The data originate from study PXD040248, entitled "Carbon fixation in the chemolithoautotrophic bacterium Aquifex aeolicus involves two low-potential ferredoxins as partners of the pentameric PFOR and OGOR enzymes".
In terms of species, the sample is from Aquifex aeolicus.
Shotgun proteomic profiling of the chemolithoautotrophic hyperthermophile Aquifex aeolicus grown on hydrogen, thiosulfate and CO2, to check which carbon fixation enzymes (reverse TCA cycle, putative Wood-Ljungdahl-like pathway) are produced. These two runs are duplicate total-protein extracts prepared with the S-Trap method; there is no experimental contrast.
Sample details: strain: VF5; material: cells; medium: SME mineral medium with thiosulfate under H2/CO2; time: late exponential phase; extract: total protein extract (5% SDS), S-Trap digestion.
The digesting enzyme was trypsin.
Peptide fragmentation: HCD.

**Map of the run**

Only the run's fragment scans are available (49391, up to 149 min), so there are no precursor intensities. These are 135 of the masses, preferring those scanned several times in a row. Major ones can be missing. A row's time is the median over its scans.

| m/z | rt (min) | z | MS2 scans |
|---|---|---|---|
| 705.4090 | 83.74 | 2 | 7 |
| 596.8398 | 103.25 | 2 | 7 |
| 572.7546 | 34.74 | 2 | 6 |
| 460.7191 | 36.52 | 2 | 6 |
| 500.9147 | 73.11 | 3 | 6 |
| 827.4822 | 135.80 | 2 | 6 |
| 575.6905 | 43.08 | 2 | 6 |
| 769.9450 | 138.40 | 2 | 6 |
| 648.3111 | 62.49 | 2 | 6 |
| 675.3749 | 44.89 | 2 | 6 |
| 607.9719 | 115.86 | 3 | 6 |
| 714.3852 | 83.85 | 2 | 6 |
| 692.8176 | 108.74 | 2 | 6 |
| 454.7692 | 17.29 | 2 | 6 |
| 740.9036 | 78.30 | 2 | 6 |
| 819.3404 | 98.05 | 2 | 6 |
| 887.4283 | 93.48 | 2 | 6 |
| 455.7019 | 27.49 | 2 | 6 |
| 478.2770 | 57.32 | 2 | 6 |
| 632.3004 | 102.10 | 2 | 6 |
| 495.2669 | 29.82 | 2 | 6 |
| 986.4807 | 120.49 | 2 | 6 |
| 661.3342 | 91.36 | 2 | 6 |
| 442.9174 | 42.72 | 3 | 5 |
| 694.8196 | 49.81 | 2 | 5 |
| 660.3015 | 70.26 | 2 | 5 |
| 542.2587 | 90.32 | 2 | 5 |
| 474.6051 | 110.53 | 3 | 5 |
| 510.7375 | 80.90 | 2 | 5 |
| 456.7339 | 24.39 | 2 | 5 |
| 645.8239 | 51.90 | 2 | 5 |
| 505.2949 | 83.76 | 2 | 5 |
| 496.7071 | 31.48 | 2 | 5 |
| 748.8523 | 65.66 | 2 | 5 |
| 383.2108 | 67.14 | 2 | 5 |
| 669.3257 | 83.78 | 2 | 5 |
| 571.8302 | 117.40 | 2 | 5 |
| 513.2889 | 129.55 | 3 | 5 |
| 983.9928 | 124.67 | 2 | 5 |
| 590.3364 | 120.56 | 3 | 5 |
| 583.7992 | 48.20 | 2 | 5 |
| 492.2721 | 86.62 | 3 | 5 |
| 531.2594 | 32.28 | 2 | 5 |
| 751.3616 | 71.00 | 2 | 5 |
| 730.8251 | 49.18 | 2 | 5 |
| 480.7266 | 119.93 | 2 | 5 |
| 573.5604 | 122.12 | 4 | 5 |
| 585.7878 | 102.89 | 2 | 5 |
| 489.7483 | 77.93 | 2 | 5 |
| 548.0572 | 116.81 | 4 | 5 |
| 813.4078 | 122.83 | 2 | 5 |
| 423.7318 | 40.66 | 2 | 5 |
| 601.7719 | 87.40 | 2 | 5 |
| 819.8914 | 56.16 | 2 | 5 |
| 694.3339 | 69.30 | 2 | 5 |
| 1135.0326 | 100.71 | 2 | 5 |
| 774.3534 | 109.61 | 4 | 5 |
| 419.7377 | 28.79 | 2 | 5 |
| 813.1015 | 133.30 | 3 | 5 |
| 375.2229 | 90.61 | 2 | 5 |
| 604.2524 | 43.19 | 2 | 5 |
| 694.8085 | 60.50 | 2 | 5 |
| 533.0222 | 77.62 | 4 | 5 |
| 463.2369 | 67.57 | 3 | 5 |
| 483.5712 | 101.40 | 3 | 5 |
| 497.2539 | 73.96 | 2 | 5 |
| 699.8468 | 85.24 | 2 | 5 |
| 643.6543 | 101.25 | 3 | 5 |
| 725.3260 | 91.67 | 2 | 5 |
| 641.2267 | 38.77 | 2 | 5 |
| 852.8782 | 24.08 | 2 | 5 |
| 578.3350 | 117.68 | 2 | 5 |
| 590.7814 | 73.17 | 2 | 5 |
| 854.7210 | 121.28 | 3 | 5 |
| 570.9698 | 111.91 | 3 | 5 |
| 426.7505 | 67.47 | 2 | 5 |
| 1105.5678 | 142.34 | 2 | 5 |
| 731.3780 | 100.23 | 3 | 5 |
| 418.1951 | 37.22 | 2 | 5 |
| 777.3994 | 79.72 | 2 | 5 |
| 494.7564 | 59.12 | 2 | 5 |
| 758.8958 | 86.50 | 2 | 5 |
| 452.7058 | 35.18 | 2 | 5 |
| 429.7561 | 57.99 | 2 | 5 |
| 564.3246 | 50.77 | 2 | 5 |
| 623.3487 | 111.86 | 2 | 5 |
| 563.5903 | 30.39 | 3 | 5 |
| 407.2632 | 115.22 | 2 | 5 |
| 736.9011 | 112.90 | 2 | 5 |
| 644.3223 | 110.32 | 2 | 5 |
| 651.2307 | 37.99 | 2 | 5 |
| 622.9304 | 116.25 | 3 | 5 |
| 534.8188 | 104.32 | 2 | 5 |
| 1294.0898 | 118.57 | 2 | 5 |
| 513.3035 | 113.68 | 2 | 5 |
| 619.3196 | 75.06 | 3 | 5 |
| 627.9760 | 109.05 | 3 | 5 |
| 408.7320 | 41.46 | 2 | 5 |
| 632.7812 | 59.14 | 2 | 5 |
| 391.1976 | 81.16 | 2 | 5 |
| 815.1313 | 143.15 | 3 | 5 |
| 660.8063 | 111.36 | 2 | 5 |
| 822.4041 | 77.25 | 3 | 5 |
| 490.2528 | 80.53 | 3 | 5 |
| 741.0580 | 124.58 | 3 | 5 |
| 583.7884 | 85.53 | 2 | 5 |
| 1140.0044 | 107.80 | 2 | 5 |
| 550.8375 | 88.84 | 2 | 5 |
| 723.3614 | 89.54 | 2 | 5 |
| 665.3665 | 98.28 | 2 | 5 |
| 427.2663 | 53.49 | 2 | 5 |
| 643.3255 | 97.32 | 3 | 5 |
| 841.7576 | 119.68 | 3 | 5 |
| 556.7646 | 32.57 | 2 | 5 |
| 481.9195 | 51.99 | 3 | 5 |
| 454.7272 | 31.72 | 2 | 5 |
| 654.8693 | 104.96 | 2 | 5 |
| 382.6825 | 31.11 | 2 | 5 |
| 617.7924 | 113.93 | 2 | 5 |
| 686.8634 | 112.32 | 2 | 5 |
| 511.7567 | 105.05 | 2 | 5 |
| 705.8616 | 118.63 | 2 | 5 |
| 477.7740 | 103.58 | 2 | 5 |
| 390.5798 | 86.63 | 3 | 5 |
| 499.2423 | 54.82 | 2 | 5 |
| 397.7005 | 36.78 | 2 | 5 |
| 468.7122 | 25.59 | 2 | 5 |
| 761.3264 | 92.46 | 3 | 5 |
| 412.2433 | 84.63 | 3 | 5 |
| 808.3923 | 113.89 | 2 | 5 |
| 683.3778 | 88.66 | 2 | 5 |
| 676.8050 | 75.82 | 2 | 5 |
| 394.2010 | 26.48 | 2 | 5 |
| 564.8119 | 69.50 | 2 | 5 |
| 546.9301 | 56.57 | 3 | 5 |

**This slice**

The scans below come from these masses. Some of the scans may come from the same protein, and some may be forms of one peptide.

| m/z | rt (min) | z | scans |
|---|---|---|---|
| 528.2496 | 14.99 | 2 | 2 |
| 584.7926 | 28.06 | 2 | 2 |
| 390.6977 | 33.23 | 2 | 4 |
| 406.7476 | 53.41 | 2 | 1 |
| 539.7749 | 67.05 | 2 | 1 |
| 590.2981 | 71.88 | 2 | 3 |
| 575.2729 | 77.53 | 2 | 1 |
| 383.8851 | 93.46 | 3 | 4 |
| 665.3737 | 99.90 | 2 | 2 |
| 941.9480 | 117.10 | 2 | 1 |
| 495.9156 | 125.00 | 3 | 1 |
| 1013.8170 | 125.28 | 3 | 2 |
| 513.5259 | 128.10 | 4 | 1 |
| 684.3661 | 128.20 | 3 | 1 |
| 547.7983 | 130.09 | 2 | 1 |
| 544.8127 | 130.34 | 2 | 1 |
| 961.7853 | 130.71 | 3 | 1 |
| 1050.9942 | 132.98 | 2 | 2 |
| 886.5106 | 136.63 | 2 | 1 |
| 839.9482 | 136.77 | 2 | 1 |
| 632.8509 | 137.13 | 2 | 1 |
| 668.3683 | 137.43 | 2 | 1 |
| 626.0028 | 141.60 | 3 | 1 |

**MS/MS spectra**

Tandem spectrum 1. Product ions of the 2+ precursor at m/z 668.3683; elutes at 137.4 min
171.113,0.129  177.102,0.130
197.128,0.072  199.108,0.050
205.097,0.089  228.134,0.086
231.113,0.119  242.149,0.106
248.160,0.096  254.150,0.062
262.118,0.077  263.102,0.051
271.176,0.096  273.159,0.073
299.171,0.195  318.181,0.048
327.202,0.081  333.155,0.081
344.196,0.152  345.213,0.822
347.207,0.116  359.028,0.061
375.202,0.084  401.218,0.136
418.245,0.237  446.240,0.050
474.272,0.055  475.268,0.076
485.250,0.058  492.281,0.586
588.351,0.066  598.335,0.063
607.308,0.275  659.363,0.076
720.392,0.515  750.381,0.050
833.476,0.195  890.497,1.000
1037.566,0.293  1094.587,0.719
Assignments: 248.16 -> y2 +TK | 345.21 -> y3 +P | 492.28 -> y4 +F | 607.31 -> y5 +D | 720.39 -> y6 +L | 833.48 -> y7 +I | 890.50 -> y8 +G | 1037.57 -> y9 +F | 1094.59 -> y10 +G | 242.15 -> b3 +AGL | 299.17 -> b4 +G | 446.24 -> b5 +F | 327.20 -> y3-H2O | 474.27 -> y4-H2O | 485.25 -> b6-H2O | 598.34 -> b7-H2O | 271.18 -> a4 | 418.25 -> a5 | 659.36 -> precursor-H2O 2+ | 171.11 -> internal GL | 177.10 -> internal GF-CO | 199.11 -> internal PT | 205.10 -> internal GF | 228.13 -> internal GLG | 262.12 -> internal GFG | 263.10 -> internal DF | 318.18 -> internal LGF | 375.20 -> internal GLGF
Top candidate: AGLGFGILDFPTK
Probability: 99%
Source protein: 5-methylthioadenosine/S-adenosylhomocysteine deaminase (mtaD, O66851)

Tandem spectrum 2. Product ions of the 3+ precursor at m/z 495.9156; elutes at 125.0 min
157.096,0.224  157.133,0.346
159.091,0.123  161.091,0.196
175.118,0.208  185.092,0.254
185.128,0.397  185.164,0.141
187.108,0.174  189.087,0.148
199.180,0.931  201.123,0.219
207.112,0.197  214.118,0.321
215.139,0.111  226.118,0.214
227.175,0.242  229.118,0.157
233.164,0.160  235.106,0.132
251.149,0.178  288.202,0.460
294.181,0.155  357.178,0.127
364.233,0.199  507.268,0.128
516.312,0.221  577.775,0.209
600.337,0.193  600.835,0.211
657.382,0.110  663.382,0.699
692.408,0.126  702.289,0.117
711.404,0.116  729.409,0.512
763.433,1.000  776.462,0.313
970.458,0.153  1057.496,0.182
Assignments: 507.27 -> y4 | 970.46 -> y8 | 1057.50 -> y9 +S | 577.78 -> y10 2+ +P | 185.13 -> b2 +IA | 251.15 -> y2-H2O | 157.13 -> a2
Top candidate: IAFPSFANMHTHI
Probability: 90%
Source protein: 5-methylthioadenosine/S-adenosylhomocysteine deaminase (mtaD, O66851)

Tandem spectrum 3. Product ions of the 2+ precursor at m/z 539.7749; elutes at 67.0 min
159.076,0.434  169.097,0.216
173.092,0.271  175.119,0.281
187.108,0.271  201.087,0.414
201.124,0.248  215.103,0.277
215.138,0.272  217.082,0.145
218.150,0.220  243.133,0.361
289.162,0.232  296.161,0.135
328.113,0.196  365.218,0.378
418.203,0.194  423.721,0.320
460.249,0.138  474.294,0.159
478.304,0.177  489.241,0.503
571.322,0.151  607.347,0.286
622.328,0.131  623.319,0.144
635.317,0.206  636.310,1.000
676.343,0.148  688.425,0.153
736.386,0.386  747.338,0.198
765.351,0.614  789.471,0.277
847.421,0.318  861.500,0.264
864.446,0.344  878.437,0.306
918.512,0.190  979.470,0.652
Assignments: 218.15 -> y2 +AK | 365.22 -> y3 +F | 478.30 -> y4 +I | 607.35 -> y5 +E | 736.39 -> y6 +E | 864.45 -> y7 +Q | 979.47 -> y8 +D | 215.10 -> b2 +VD | 201.12 -> y2-NH3 | 847.42 -> y7-NH3 | 423.72 -> y7-H2O 2+ | 187.11 -> a2
Top candidate: VDQEEIFAK
Probability: 99%
Source protein: 5-methylthioadenosine/S-adenosylhomocysteine deaminase (mtaD, O66851)

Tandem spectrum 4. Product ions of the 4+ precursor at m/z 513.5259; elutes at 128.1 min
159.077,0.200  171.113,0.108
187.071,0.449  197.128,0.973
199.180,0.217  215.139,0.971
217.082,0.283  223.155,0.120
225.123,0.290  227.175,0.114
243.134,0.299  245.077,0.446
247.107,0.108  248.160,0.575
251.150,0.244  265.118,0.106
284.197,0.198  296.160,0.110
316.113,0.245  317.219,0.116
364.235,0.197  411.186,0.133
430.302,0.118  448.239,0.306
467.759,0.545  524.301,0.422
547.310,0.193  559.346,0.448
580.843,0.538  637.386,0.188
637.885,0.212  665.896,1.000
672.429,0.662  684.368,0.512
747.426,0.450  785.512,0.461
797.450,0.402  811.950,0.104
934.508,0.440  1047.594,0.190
Assignments: 248.16 -> y2 +TK | 448.24 -> y4 +AE | 547.31 -> y5 +V | 684.37 -> y6 +H | 797.45 -> y7 +I | 934.51 -> y8 +H | 467.76 -> y8 2+ | 1047.59 -> y9 +L | 524.30 -> y9 2+ | 580.84 -> y10 2+ +L | 637.39 -> y11 2+ +L | 665.90 -> y12 2+ +G | 747.43 -> y13 2+ +Y | 811.95 -> y14 2+ +E | 243.13 -> b2 +EL | 225.12 -> b2-H2O | 296.16 -> b3-H2O | 411.19 -> b4-H2O | 215.14 -> a2 | 159.08 -> internal AD-CO | 171.11 -> internal GL | 187.07 -> internal AD | 199.18 -> internal LL-CO | 217.08 -> internal DE-CO | 223.16 -> internal LH-CO | 227.18 -> internal LL | 245.08 -> internal DE | 251.15 -> internal LH | 284.20 -> internal GLL | 316.11 -> internal ADE | 364.24 -> internal LLH | 637.89 -> y11 2+ isotope
Top candidate: ELADEYGLLLHIHVAETK
Probability: 99%
Source protein: 5-methylthioadenosine/S-adenosylhomocysteine deaminase (mtaD, O66851)

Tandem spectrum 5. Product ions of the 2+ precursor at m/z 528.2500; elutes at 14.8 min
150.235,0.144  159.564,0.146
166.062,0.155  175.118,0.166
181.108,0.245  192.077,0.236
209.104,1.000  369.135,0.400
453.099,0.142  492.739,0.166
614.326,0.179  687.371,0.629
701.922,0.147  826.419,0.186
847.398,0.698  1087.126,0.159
Assignments: 687.37 -> y6 | 847.40 -> y7 +C[Carbamidomethyl] | 492.74 -> y8 2+ +H | 209.10 -> b2 +AH | 369.14 -> b3 +C[Carbamidomethyl] | 181.11 -> a2
Top candidate: AHC[Carbamidomethyl]PESNLK
Probability: 85%
Lower-ranked matches: anything else, probability 15%
Source protein: 5-methylthioadenosine/S-adenosylhomocysteine deaminase (mtaD, O66851)

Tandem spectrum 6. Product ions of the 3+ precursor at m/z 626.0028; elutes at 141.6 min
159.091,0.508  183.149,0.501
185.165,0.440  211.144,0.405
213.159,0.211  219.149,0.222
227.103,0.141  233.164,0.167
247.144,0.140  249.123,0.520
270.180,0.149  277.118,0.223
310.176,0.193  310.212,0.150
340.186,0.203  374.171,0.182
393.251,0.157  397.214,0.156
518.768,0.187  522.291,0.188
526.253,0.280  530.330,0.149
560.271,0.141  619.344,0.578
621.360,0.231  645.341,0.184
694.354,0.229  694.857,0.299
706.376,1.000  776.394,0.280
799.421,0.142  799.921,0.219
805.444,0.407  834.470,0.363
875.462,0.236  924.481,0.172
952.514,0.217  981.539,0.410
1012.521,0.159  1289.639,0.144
Assignments: 393.25 -> y3 +FVK | 522.29 -> y4 +E | 619.34 -> y5 +P | 310.18 -> y5 2+ | 706.38 -> y6 +S | 805.44 -> y7 +V | 952.51 -> y8 +F | 213.16 -> b2 +VI | 924.48 -> b8 | 185.17 -> a2 | 340.19 -> internal PLE | 374.17 -> internal PEF | 526.25 -> internal PLEGE | 159.09 -> immonium W
Top candidate: VIWPLEGEFVSPEFVK
Probability: 90%
Source protein: 5-methylthioadenosine/S-adenosylhomocysteine deaminase (mtaD, O66851)

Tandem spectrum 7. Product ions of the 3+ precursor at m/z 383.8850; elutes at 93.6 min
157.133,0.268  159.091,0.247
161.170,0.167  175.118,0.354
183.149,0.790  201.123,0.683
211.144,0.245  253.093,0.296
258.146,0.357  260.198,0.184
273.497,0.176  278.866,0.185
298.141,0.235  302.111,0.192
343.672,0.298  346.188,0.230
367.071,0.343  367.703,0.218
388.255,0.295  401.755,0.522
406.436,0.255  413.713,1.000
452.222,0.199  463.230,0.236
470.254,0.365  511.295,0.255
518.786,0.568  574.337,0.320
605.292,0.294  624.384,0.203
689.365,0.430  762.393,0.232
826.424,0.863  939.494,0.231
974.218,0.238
Assignments: 388.26 -> y3 +LQK | 574.34 -> y4 +W | 689.37 -> y5 +D | 826.42 -> y6 +H | 413.71 -> y6 2+ | 939.49 -> y7 +L | 470.25 -> y7 2+ | 518.79 -> y8 2+ +P | 346.19 -> y8 3+ | 211.14 -> b2 +LP | 762.39 -> b6 | 258.15 -> y2-NH3 | 183.15 -> a2 | 253.09 -> internal HD | 302.11 -> internal DW | 463.23 -> internal PLHD | 159.09 -> immonium W
Top candidate: LPLHDWLQK
Probability: 99%
Source protein: 5-methylthioadenosine/S-adenosylhomocysteine deaminase (mtaD, O66851)

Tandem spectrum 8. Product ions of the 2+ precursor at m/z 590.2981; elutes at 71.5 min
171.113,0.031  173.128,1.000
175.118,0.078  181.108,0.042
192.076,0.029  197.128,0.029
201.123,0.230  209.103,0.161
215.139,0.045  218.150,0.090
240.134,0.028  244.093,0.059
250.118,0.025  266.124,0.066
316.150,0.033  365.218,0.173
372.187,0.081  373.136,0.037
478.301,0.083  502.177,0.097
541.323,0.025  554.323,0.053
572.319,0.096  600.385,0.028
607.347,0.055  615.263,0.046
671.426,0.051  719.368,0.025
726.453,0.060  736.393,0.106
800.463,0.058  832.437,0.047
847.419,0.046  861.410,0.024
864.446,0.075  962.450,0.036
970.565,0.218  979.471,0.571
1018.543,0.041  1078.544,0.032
Compared with scan 3, this peptide measures about 101.05 Da heavier. The peaks in common include that scan's y2, y3, y4, y5, y6, y7 and y8. Shifted by that mass: scan 3's b2 to 316.15 (b3 here).
Assignments: 218.15 -> y2 +AK | 365.22 -> y3 +F | 478.30 -> y4 +I | 607.35 -> y5 +E | 736.39 -> y6 +E | 864.45 -> y7 +Q | 979.47 -> y8 +D | 1078.54 -> y9 +V | 201.12 -> b2 +TV | 316.15 -> b3 +D | 962.45 -> b8 | 719.37 -> y6-NH3 | 847.42 -> y7-NH3 | 173.13 -> a2 | 244.09 -> internal DQ | 373.14 -> internal DQE | 502.18 -> internal DQEE
Top candidate: TVDQEEIFAK
Probability: 99%
Source protein: 5-methylthioadenosine/S-adenosylhomocysteine deaminase (mtaD, O66851)

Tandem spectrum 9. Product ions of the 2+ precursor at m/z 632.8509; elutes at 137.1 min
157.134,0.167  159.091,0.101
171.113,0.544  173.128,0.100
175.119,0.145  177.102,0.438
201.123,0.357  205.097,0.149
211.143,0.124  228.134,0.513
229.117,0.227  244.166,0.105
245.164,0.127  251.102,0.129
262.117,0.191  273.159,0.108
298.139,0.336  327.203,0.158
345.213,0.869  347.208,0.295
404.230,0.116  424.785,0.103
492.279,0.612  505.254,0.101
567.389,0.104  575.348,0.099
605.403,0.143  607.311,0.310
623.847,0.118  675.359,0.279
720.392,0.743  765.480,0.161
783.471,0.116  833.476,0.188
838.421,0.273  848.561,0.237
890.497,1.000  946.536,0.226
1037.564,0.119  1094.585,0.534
Relative to scan 1, the neutral mass is about 71.03 Da lighter. The peaks in common include scan 1's y3, y4, y5, y6, y7, y8, y9 and y10. Moved by the same mass: that scan's b3 to 171.11 (b2 here), b4 to 228.13 (b3 here).
Assignments: 345.21 -> y3 +PTK | 492.28 -> y4 +F | 607.31 -> y5 +D | 720.39 -> y6 +L | 833.48 -> y7 +I | 890.50 -> y8 +G | 1037.56 -> y9 +F | 1094.59 -> y10 +G | 171.11 -> b2 +GL | 228.13 -> b3 +G | 327.20 -> y3-H2O | 623.85 -> precursor-H2O 2+ | 177.10 -> internal GF-CO | 201.12 -> internal LD-CO | 205.10 -> internal GF | 229.12 -> internal LD | 262.12 -> internal GFG
Top candidate: GLGFGILDFPTK
Probability: 99%
Source protein: 5-methylthioadenosine/S-adenosylhomocysteine deaminase (mtaD, O66851)

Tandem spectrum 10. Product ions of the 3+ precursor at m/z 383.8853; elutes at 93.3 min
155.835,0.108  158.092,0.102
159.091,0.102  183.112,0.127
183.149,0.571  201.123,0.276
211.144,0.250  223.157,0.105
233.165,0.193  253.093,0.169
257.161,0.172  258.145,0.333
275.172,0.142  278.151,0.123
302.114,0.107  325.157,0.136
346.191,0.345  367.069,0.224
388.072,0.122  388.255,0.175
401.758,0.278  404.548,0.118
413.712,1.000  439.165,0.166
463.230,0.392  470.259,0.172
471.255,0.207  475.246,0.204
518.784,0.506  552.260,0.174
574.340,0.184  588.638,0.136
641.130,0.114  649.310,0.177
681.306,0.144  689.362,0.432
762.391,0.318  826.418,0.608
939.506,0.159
The same precursor as scan 7 and at about the same time. Recurring here: scan 7's y4, y5, y6, y6 2+, y7, y7 2+, y8 2+ and y8 3+.
Assignments: 275.17 -> y2 +QK | 388.26 -> y3 +L | 574.34 -> y4 +W | 689.36 -> y5 +D | 826.42 -> y6 +H | 413.71 -> y6 2+ | 939.51 -> y7 +L | 470.26 -> y7 2+ | 518.78 -> y8 2+ +P | 346.19 -> y8 3+ | 211.14 -> b2 +LP | 762.39 -> b6 | 257.16 -> y2-H2O | 258.15 -> y2-NH3 | 183.15 -> a2 | 253.09 -> internal HD | 302.11 -> internal DW | 463.23 -> internal PLHD | 552.26 -> internal LHDW | 649.31 -> internal PLHDW | 159.09 -> immonium W
Top candidate: LPLHDWLQK
Probability: 99%
Source protein: 5-methylthioadenosine/S-adenosylhomocysteine deaminase (mtaD, O66851)

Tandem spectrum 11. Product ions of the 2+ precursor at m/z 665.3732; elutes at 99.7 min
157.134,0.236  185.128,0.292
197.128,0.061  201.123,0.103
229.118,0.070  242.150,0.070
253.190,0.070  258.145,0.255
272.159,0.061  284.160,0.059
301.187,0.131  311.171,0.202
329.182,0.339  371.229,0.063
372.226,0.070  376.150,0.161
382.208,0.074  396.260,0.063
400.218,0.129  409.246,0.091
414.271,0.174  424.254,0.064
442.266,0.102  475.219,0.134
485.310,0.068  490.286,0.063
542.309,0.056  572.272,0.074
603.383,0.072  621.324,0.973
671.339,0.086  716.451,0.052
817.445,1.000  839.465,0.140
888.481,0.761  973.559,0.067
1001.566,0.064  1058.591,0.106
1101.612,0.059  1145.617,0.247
Assignments: 409.25 -> y3 +YVK | 621.32 -> y5 +PD | 817.45 -> y7 +PV | 888.48 -> y8 +A | 1001.57 -> y9 +I | 1058.59 -> y10 +G | 1145.62 -> y11 +S | 185.13 -> b2 +LA | 272.16 -> b3 +S | 329.18 -> b4 +G | 442.27 -> b5 +I | 400.22 -> y7-H2O 2+ | 311.17 -> b4-H2O | 424.25 -> b5-H2O | 157.13 -> a2 | 301.19 -> a4 | 414.27 -> a5 | 197.13 -> internal PV | 242.15 -> internal GIA | 258.15 -> internal SGI | 376.15 -> internal PDY | 475.22 -> internal VPDY | 572.27 -> internal PVPDY | 671.34 -> internal PVPDYV
Top candidate: LASGIAPVPDYVK
Probability: 99%
Source protein: 5-methylthioadenosine/S-adenosylhomocysteine deaminase (mtaD, O66851)
Likely co-fragmented peptide: VEQEQILTELK, charge 2, m/z 665.37; its peaks: 229.12 -> b2 | 490.29 -> y4 | 716.45 -> y6 | 973.56 -> y8 | 1101.61 -> y9

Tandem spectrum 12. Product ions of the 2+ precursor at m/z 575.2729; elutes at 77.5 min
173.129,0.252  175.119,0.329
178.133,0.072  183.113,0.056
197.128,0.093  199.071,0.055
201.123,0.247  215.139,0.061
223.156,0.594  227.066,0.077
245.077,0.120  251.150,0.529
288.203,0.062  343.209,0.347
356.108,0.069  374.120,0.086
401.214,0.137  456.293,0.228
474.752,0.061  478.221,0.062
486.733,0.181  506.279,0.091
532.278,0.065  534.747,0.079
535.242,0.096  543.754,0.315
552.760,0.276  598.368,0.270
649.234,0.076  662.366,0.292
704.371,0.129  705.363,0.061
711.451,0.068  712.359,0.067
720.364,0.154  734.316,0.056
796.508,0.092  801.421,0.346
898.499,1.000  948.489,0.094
Assignments: nothing assigned
Top candidate: unassigned

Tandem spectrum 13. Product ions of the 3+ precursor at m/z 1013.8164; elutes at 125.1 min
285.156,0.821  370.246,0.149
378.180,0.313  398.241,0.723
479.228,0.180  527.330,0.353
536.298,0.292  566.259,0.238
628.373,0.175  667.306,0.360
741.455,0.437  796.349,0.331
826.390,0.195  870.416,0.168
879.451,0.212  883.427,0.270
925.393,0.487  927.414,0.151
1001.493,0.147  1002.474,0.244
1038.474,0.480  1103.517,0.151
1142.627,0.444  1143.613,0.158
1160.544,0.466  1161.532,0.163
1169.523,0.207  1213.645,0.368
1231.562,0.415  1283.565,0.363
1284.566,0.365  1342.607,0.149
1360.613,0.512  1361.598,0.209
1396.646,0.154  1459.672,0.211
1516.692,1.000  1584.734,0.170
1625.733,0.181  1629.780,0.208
Assignments: 378.18 -> y3 +C[Carbamidomethyl]AK | 479.23 -> y4 +T | 566.26 -> y5 +S | 667.31 -> y6 +T | 796.35 -> y7 +E | 925.39 -> y8 +E | 1038.47 -> y9 +L | 1169.52 -> y10 +M | 1283.57 -> y11 +N | 1396.65 -> y12 +L | 1625.73 -> y14 +DN | 527.33 -> b5 | 628.37 -> b6 +T | 741.46 -> b7 +L | 536.30 -> b11 2+ | 1142.63 -> b12 +A | 1213.65 -> b13 +A | 1001.49 -> b20 2+ | 870.42 -> b18-NH3 2+ | 1284.57 -> y11 isotope
Top candidate: RGITVTLGTDGAASNDNLNMLEETSTC[Carbamidomethyl]AK
Probability: 99%
Source protein: 5-methylthioadenosine/S-adenosylhomocysteine deaminase (mtaD, O66851)

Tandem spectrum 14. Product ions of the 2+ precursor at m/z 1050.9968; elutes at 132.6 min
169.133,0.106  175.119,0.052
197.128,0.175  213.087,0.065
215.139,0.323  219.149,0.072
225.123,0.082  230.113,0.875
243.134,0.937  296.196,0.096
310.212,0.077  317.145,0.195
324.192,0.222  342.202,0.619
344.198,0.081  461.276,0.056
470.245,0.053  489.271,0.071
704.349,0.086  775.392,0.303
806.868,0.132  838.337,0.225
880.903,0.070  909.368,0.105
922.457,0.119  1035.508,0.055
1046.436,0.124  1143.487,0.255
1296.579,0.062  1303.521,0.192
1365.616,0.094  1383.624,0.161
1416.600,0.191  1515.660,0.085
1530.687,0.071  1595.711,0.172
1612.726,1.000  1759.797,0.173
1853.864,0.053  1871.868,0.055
Assignments: 230.11 -> y2 +PN | 317.15 -> y3 +S | 838.34 -> y7 | 909.37 -> y8 +A | 1046.44 -> y9 +H | 1143.49 -> y10 +P | 1303.52 -> y11 +C[Carbamidomethyl] | 1416.60 -> y12 +I | 1515.66 -> y13 +V | 1612.73 -> y14 +P | 806.87 -> y14 2+ | 1759.80 -> y15 +F | 243.13 -> b2 +EL | 342.20 -> b3 +V | 489.27 -> b4 +F | 1871.87 -> b16 | 213.09 -> y2-NH3 | 1595.71 -> y14-NH3 | 225.12 -> b2-H2O | 324.19 -> b3-H2O | 1853.86 -> b16-H2O | 215.14 -> a2 | 461.28 -> a4 | 169.13 -> internal PV-CO | 197.13 -> internal PV | 310.21 -> internal PVI | 344.20 -> internal VFP | 470.25 -> internal PVIC[Carbamidomethyl] | 704.35 -> internal PVIC[Carbamidomethyl]PH
Top candidate: ELVFPVIC[Carbamidomethyl]PHAPYTC[Carbamidomethyl]SPN
Probability: 99%
Source protein: 5-methylthioadenosine/S-adenosylhomocysteine deaminase (mtaD, O66851)

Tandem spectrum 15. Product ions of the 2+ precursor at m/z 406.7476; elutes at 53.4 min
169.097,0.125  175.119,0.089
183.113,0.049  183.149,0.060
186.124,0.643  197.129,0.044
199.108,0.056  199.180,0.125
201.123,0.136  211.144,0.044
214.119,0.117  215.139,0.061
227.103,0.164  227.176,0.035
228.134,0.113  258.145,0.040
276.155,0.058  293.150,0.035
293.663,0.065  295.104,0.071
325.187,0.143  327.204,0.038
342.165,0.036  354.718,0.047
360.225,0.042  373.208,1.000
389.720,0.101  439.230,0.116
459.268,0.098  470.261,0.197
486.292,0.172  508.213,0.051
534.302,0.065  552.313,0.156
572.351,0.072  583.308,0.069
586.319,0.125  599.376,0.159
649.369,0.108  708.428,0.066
Assignments: 276.16 -> y2 +EK | 373.21 -> y3 +P | 486.29 -> y4 +I | 599.38 -> y5 +L | 214.12 -> b2 +NV | 327.20 -> b3 +L | 258.15 -> y2-H2O | 186.12 -> a2 | 183.15 -> internal IP-CO | 199.11 -> internal PE-CO | 199.18 -> internal LI-CO | 211.14 -> internal IP | 227.10 -> internal PE | 227.18 -> internal LI
Top candidate: NVLIPEK
Probability: 90%
Source protein: 5-methylthioadenosine/S-adenosylhomocysteine deaminase (mtaD, O66851)

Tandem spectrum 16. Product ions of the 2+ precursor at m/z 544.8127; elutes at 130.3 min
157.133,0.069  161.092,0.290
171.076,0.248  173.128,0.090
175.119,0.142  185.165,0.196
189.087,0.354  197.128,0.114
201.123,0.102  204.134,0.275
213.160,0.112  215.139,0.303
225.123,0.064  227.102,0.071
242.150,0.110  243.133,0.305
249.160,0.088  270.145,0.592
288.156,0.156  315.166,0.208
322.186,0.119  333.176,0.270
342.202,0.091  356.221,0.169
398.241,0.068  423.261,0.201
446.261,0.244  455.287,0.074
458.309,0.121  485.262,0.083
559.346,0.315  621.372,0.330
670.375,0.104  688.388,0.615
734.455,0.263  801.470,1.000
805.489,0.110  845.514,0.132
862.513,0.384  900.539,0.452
Assignments: 204.13 -> y2 +GK | 333.18 -> y3 +E | 446.26 -> y4 +L | 559.35 -> y5 +L | 688.39 -> y6 +E | 801.47 -> y7 +L | 900.54 -> y8 +V | 189.09 -> b2 +ST | 288.16 -> b3 +V | 315.17 -> y3-H2O | 670.38 -> y6-H2O | 171.08 -> b2-H2O | 270.15 -> b3-H2O | 161.09 -> a2 | 173.13 -> internal TV-CO | 185.17 -> internal VL-CO | 201.12 -> internal TV | 213.16 -> internal VL | 215.14 -> internal LE-CO | 225.12 -> internal LE-H2O | 243.13 -> internal LE | 342.20 -> internal VLE | 455.29 -> internal VLEL | 485.26 -> internal ELLE
Top candidate: STVLELLEGK
Probability: 99%
Source protein: DNA repair protein RecN (recN, O66834)

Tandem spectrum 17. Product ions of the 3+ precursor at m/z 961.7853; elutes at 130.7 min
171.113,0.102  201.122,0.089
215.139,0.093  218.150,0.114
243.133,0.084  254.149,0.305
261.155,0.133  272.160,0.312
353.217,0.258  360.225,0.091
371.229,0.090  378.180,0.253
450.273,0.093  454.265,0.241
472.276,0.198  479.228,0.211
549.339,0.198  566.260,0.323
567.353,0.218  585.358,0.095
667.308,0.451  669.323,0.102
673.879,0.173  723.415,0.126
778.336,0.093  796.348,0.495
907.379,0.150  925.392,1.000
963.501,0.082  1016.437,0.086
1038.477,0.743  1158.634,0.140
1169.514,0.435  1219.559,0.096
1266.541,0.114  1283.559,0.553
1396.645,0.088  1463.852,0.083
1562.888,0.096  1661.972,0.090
Against scan 13, this peptide measures about 156.09 Da lighter. The peaks in common include scan 13's y5, y6, y7, y8, y9, y10, y11 and y12. Shifted by that mass: scan 13's b5 to 371.23 (b4 here), b6 to 472.28 (b5 here), b7 to 585.36 (b6 here).
Assignments: 218.15 -> y2 +AK | 378.18 -> y3 +C[Carbamidomethyl] | 479.23 -> y4 +T | 566.26 -> y5 +S | 667.31 -> y6 +T | 796.35 -> y7 +E | 925.39 -> y8 +E | 1038.48 -> y9 +L | 1169.51 -> y10 +M | 1283.56 -> y11 +N | 1396.65 -> y12 +L | 171.11 -> b2 +GI | 272.16 -> b3 +T | 371.23 -> b4 +V | 472.28 -> b5 +T | 585.36 -> b6 +L | 201.12 -> y2-NH3 | 778.34 -> y7-H2O | 907.38 -> y8-H2O | 1266.54 -> y11-NH3 | 254.15 -> b3-H2O | 353.22 -> b4-H2O | 454.27 -> b5-H2O | 567.35 -> b6-H2O | 215.14 -> internal IT | 243.13 -> internal LE
Top candidate: GITVTLGTDGAASNDNLNMLEETSTC[Carbamidomethyl]AK
Probability: 99%
Source protein: 5-methylthioadenosine/S-adenosylhomocysteine deaminase (mtaD, O66851)

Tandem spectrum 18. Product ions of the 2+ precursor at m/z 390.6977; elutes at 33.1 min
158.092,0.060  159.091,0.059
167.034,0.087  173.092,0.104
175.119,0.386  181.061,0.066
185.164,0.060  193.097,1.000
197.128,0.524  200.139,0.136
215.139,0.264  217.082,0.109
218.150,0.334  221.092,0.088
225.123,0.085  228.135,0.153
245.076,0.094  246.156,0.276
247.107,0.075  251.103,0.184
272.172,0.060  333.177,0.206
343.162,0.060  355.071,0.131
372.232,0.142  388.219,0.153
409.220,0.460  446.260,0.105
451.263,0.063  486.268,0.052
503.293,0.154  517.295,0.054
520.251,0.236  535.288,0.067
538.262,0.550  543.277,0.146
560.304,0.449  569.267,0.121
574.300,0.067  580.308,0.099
Assignments: 218.15 -> y2 +AK | 333.18 -> y3 +D | 446.26 -> y4 +L | 560.30 -> y5 +N | 221.09 -> b2 +GY | 200.14 -> y2-H2O | 543.28 -> y5-NH3 | 193.10 -> a2 | 343.16 -> internal NLD
Top candidate: GYNLDAK
Probability: 98%
Source protein: 5-methylthioadenosine/S-adenosylhomocysteine deaminase (mtaD, O66851)

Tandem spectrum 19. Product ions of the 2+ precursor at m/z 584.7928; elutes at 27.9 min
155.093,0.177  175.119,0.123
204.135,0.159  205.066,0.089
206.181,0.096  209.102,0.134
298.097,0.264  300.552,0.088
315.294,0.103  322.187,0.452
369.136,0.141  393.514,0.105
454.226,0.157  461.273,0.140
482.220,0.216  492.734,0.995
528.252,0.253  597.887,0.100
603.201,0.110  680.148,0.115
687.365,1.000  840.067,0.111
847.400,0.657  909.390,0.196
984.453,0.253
Against scan 5, this peptide measures about 113.09 Da heavier. The peaks in common include that scan's y6, y7 and y8 2+. Shifted by that mass: scan 5's b2 to 322.19 (b3 here), b3 to 482.22 (b4 here).
Assignments: 461.27 -> y4 | 687.37 -> y6 +PE | 847.40 -> y7 +C[Carbamidomethyl] | 984.45 -> y8 +H | 492.73 -> y8 2+ | 528.25 -> y9 2+ +A | 322.19 -> b3 +IAH | 482.22 -> b4 +C[Carbamidomethyl] | 909.39 -> b8 | 454.23 -> a4 | 209.10 -> internal AH | 298.10 -> internal HC[Carbamidomethyl] | 369.14 -> internal AHC[Carbamidomethyl]
Top candidate: IAHC[Carbamidomethyl]PESNLK
Probability: 99%
Source protein: 5-methylthioadenosine/S-adenosylhomocysteine deaminase (mtaD, O66851)

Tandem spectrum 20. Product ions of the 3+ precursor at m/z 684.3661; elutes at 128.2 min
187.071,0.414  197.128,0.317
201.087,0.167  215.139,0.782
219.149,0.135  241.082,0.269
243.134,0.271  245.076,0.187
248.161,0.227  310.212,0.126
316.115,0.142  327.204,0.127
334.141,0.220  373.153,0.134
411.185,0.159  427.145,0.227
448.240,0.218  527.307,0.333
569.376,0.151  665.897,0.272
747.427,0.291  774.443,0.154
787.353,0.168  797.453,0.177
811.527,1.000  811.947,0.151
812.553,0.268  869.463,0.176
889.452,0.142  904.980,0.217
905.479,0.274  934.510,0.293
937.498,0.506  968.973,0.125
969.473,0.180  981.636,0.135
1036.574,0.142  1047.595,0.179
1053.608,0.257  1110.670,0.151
Same neutral mass as scan 4, in a different charge state and at about the same time. The peaks in common include scan 4's y2, y4, y7, y8, y9, y12 2+, y13 2+ and y14 2+.
Assignments: 248.16 -> y2 +TK | 448.24 -> y4 +AE | 797.45 -> y7 +IHV | 934.51 -> y8 +H | 1047.60 -> y9 +L | 665.90 -> y12 2+ +GLL | 747.43 -> y13 2+ +Y | 811.95 -> y14 2+ +E | 869.46 -> y15 2+ +D | 904.98 -> y16 2+ +A | 243.13 -> b2 +EL | 411.19 -> b4-H2O | 215.14 -> a2 | 316.12 -> internal ADE | 905.48 -> y16 2+ isotope
Top candidate: ELADEYGLLLHIHVAETK
Probability: 99%
Source protein: 5-methylthioadenosine/S-adenosylhomocysteine deaminase (mtaD, O66851)

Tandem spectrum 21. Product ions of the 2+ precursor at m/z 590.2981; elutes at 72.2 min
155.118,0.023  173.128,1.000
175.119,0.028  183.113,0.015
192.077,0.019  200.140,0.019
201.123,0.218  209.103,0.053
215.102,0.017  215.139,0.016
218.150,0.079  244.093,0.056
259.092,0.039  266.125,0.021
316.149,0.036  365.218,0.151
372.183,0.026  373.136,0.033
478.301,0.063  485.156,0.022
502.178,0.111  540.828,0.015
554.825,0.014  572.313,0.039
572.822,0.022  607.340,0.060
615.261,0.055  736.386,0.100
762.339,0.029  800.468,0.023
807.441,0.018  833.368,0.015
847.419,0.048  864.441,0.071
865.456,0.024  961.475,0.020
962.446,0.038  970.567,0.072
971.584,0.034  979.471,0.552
The same precursor as scan 8. Shared peaks include scan 8's b8, y2, y3, y4, y5, y6, y7 and y8.
Assignments: 218.15 -> y2 +AK | 365.22 -> y3 +F | 478.30 -> y4 +I | 607.34 -> y5 +E | 736.39 -> y6 +E | 864.44 -> y7 +Q | 979.47 -> y8 +D | 201.12 -> b2 +TV | 316.15 -> b3 +D | 962.45 -> b8 | 200.14 -> y2-H2O | 847.42 -> y7-NH3 | 183.11 -> b2-H2O | 173.13 -> a2 | 215.10 -> internal VD | 244.09 -> internal DQ | 259.09 -> internal EE | 373.14 -> internal DQE | 502.18 -> internal DQEE
Top candidate: TVDQEEIFAK
Probability: 99%
Source protein: 5-methylthioadenosine/S-adenosylhomocysteine deaminase (mtaD, O66851)

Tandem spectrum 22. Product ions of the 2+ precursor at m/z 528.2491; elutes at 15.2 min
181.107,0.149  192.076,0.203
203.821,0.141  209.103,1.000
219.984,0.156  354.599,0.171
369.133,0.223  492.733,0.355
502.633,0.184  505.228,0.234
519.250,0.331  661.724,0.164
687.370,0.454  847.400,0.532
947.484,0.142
The same precursor as scan 5 and at about the same time. Recurring here: that scan's b2, b3, y6, y7 and y8 2+.
Assignments: 687.37 -> y6 | 847.40 -> y7 +C[Carbamidomethyl] | 492.73 -> y8 2+ +H | 209.10 -> b2 +AH | 369.13 -> b3 +C[Carbamidomethyl] | 181.11 -> a2 | 519.25 -> precursor-H2O 2+
Top candidate: AHC[Carbamidomethyl]PESNLK
Probability: 80%
Lower-ranked matches: anything else, probability 20%
Source protein: 5-methylthioadenosine/S-adenosylhomocysteine deaminase (mtaD, O66851), if the peptide is right

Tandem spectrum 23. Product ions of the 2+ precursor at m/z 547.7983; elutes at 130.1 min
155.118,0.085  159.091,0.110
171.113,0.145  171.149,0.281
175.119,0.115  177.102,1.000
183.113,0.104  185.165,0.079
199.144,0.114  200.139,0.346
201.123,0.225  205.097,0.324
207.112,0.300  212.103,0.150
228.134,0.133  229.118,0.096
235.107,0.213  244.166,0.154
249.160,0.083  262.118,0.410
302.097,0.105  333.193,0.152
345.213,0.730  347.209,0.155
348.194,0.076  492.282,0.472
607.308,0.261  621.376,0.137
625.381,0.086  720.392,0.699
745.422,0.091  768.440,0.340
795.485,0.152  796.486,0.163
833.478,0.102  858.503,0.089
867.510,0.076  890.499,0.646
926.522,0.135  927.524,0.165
Relative to scan 9, this peptide measures about 170.11 Da lighter. Recurring here: scan 9's y3, y4, y5, y6, y7 and y8.
Assignments: 345.21 -> y3 +PTK | 492.28 -> y4 +F | 607.31 -> y5 +D | 720.39 -> y6 +L | 833.48 -> y7 +I | 890.50 -> y8 +G | 205.10 -> b2 +GF | 262.12 -> b3 +G | 177.10 -> a2 | 171.11 -> internal GI | 201.12 -> internal LD-CO | 229.12 -> internal LD
Top candidate: GFGILDFPTK
Probability: 99%
Source protein: 5-methylthioadenosine/S-adenosylhomocysteine deaminase (mtaD, O66851)

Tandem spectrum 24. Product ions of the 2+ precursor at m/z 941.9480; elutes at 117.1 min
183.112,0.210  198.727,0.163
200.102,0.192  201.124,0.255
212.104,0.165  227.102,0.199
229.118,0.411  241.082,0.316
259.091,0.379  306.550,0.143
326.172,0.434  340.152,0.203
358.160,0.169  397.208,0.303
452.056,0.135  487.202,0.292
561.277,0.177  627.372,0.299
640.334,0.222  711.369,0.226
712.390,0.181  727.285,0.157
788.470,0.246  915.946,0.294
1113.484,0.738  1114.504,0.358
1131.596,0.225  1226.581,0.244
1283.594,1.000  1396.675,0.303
Assignments: 1113.48 -> y9 | 1226.58 -> y10 +I | 1283.59 -> y11 +G | 1396.68 -> y12 +I | 229.12 -> b2 +EV | 358.16 -> b3 +E | 487.20 -> b4 +E | 340.15 -> b3-H2O | 201.12 -> a2 | 241.08 -> internal EE-H2O | 259.09 -> internal EE
Top candidate: EVEEIGISSEEYEELK
Probability: 90%
Source protein: DNA repair protein RecN (recN, O66834)

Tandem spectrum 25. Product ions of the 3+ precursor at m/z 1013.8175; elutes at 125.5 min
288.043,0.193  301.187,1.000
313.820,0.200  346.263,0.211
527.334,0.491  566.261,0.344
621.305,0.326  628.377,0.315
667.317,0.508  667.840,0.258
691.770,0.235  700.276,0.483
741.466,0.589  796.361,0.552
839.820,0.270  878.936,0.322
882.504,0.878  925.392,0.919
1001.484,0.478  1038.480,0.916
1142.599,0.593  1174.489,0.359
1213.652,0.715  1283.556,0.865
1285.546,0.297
Same precursor as scan 13 and at about the same time. Recurring here: scan 13's b13, b20 2+, y5, y6, y7, y8, y9 and y11.
Assignments: 566.26 -> y5 | 667.32 -> y6 +T | 796.36 -> y7 +E | 925.39 -> y8 +E | 1038.48 -> y9 +L | 1283.56 -> y11 +NM | 527.33 -> b5 | 628.38 -> b6 +T | 741.47 -> b7 +L | 1142.60 -> b12 | 1213.65 -> b13 +A | 878.94 -> b18 2+ | 1001.48 -> b20 2+ +NM | 882.50 -> b9-NH3
Top candidate: RGITVTLGTDGAASNDNLNMLEETSTC[Carbamidomethyl]AK
Probability: 90%
Source protein: 5-methylthioadenosine/S-adenosylhomocysteine deaminase (mtaD, O66851)

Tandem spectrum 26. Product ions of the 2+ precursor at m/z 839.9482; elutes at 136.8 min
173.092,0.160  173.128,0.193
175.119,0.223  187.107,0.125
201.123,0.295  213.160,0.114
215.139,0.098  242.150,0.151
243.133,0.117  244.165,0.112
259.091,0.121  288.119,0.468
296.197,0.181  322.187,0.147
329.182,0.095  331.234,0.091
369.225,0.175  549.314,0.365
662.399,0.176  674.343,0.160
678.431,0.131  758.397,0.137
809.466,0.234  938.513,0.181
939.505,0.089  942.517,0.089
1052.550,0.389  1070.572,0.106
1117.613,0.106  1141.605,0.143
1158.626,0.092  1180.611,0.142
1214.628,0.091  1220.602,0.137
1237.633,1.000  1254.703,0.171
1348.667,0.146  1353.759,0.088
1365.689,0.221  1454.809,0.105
Assignments: 175.12 -> y1 +R | 322.19 -> y2 +F | 549.31 -> y4 +NL | 662.40 -> y5 +I | 809.47 -> y6 +F | 938.51 -> y7 +E | 1052.55 -> y8 +N | 1180.61 -> y9 +Q | 1237.63 -> y10 +G | 1365.69 -> y11 +Q | 201.12 -> b2 +IS | 1220.60 -> y10-NH3 | 1348.67 -> y11-NH3 | 674.34 -> y11-H2O 2+ | 296.20 -> b3-H2O | 173.13 -> a2 | 242.15 -> internal LQ | 329.18 -> internal SLQ
Top candidate: ISLQGQNEFINLFR
Probability: 99%
Source protein: DNA repair protein RecN (recN, O66834)

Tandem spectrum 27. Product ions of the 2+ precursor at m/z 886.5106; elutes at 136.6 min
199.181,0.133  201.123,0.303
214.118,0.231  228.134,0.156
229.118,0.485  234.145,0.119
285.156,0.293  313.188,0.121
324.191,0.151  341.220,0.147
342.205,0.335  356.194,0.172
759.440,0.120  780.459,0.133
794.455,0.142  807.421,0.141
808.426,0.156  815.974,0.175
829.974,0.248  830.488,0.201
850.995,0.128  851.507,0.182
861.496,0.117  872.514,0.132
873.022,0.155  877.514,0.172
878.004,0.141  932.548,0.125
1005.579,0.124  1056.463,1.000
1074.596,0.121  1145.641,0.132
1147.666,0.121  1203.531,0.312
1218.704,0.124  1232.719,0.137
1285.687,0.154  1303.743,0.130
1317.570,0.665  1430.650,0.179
Assignments: nothing assigned
Top candidate: unidentified
A peptide near this m/z would explain some peaks: EVLINFPEYFSEER, charge 2, m/z 886.43; its peaks: 229.12 -> b2 | 342.21 -> b3 | 1056.46 -> y8 | 1203.53 -> y9 | 1317.57 -> y10 | 1430.65 -> y11

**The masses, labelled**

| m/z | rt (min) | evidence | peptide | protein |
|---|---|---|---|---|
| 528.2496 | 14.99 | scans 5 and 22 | AHC[Carbamidomethyl]PESNLK | mtaD |
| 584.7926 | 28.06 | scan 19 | IAHC[Carbamidomethyl]PESNLK | mtaD |
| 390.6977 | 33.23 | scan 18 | GYNLDAK | mtaD |
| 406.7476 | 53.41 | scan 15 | NVLIPEK | mtaD |
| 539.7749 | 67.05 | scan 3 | VDQEEIFAK | mtaD |
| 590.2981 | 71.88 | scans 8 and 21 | TVDQEEIFAK | mtaD |
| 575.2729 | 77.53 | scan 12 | no label | - |
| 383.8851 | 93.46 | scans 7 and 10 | LPLHDWLQK | mtaD |
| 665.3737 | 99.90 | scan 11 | LASGIAPVPDYVK | mtaD |
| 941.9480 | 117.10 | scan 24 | EVEEIGISSEEYEELK | recN |
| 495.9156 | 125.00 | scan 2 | IAFPSFANMHTHI | mtaD |
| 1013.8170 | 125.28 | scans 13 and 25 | RGITVTLGTDGAASNDNLNMLEETSTC[Carbamidomethyl]AK | mtaD |
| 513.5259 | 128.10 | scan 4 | ELADEYGLLLHIHVAETK | mtaD |
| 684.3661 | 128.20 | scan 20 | ELADEYGLLLHIHVAETK | mtaD |
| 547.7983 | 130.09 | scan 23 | GFGILDFPTK | mtaD |
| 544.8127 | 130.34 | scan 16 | STVLELLEGK | recN |
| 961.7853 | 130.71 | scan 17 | GITVTLGTDGAASNDNLNMLEETSTC[Carbamidomethyl]AK | mtaD |
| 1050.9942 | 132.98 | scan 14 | ELVFPVIC[Carbamidomethyl]PHAPYTC[Carbamidomethyl]SPN | mtaD |
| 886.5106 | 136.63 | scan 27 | no label | - |
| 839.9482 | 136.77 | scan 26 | ISLQGQNEFINLFR | recN |
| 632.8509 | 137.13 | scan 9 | GLGFGILDFPTK | mtaD |
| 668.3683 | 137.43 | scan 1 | AGLGFGILDFPTK | mtaD |
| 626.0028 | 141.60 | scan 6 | VIWPLEGEFVSPEFVK | mtaD |

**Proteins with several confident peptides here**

- Scans 1, 2, 3, 4, 5, 6, 7, 8, 9, 10, 11, 13, 14, 15, 17, 18, 19, 20, 21, 23 and 25: 17 peptides of 5-methylthioadenosine/S-adenosylhomocysteine deaminase (mtaD, O66851). These scans cover residues 10-16, 50-62, 74-98, 137-149, 172-189, 196-213, 264-315, 319-325 and 406-415 of its 430 residues. Scan 22 may belong here too.
- Scans 16, 24 and 26: 3 peptides of DNA repair protein RecN (recN, O66834). These scans cover residues 91-114 and 172-187 of its 520 residues.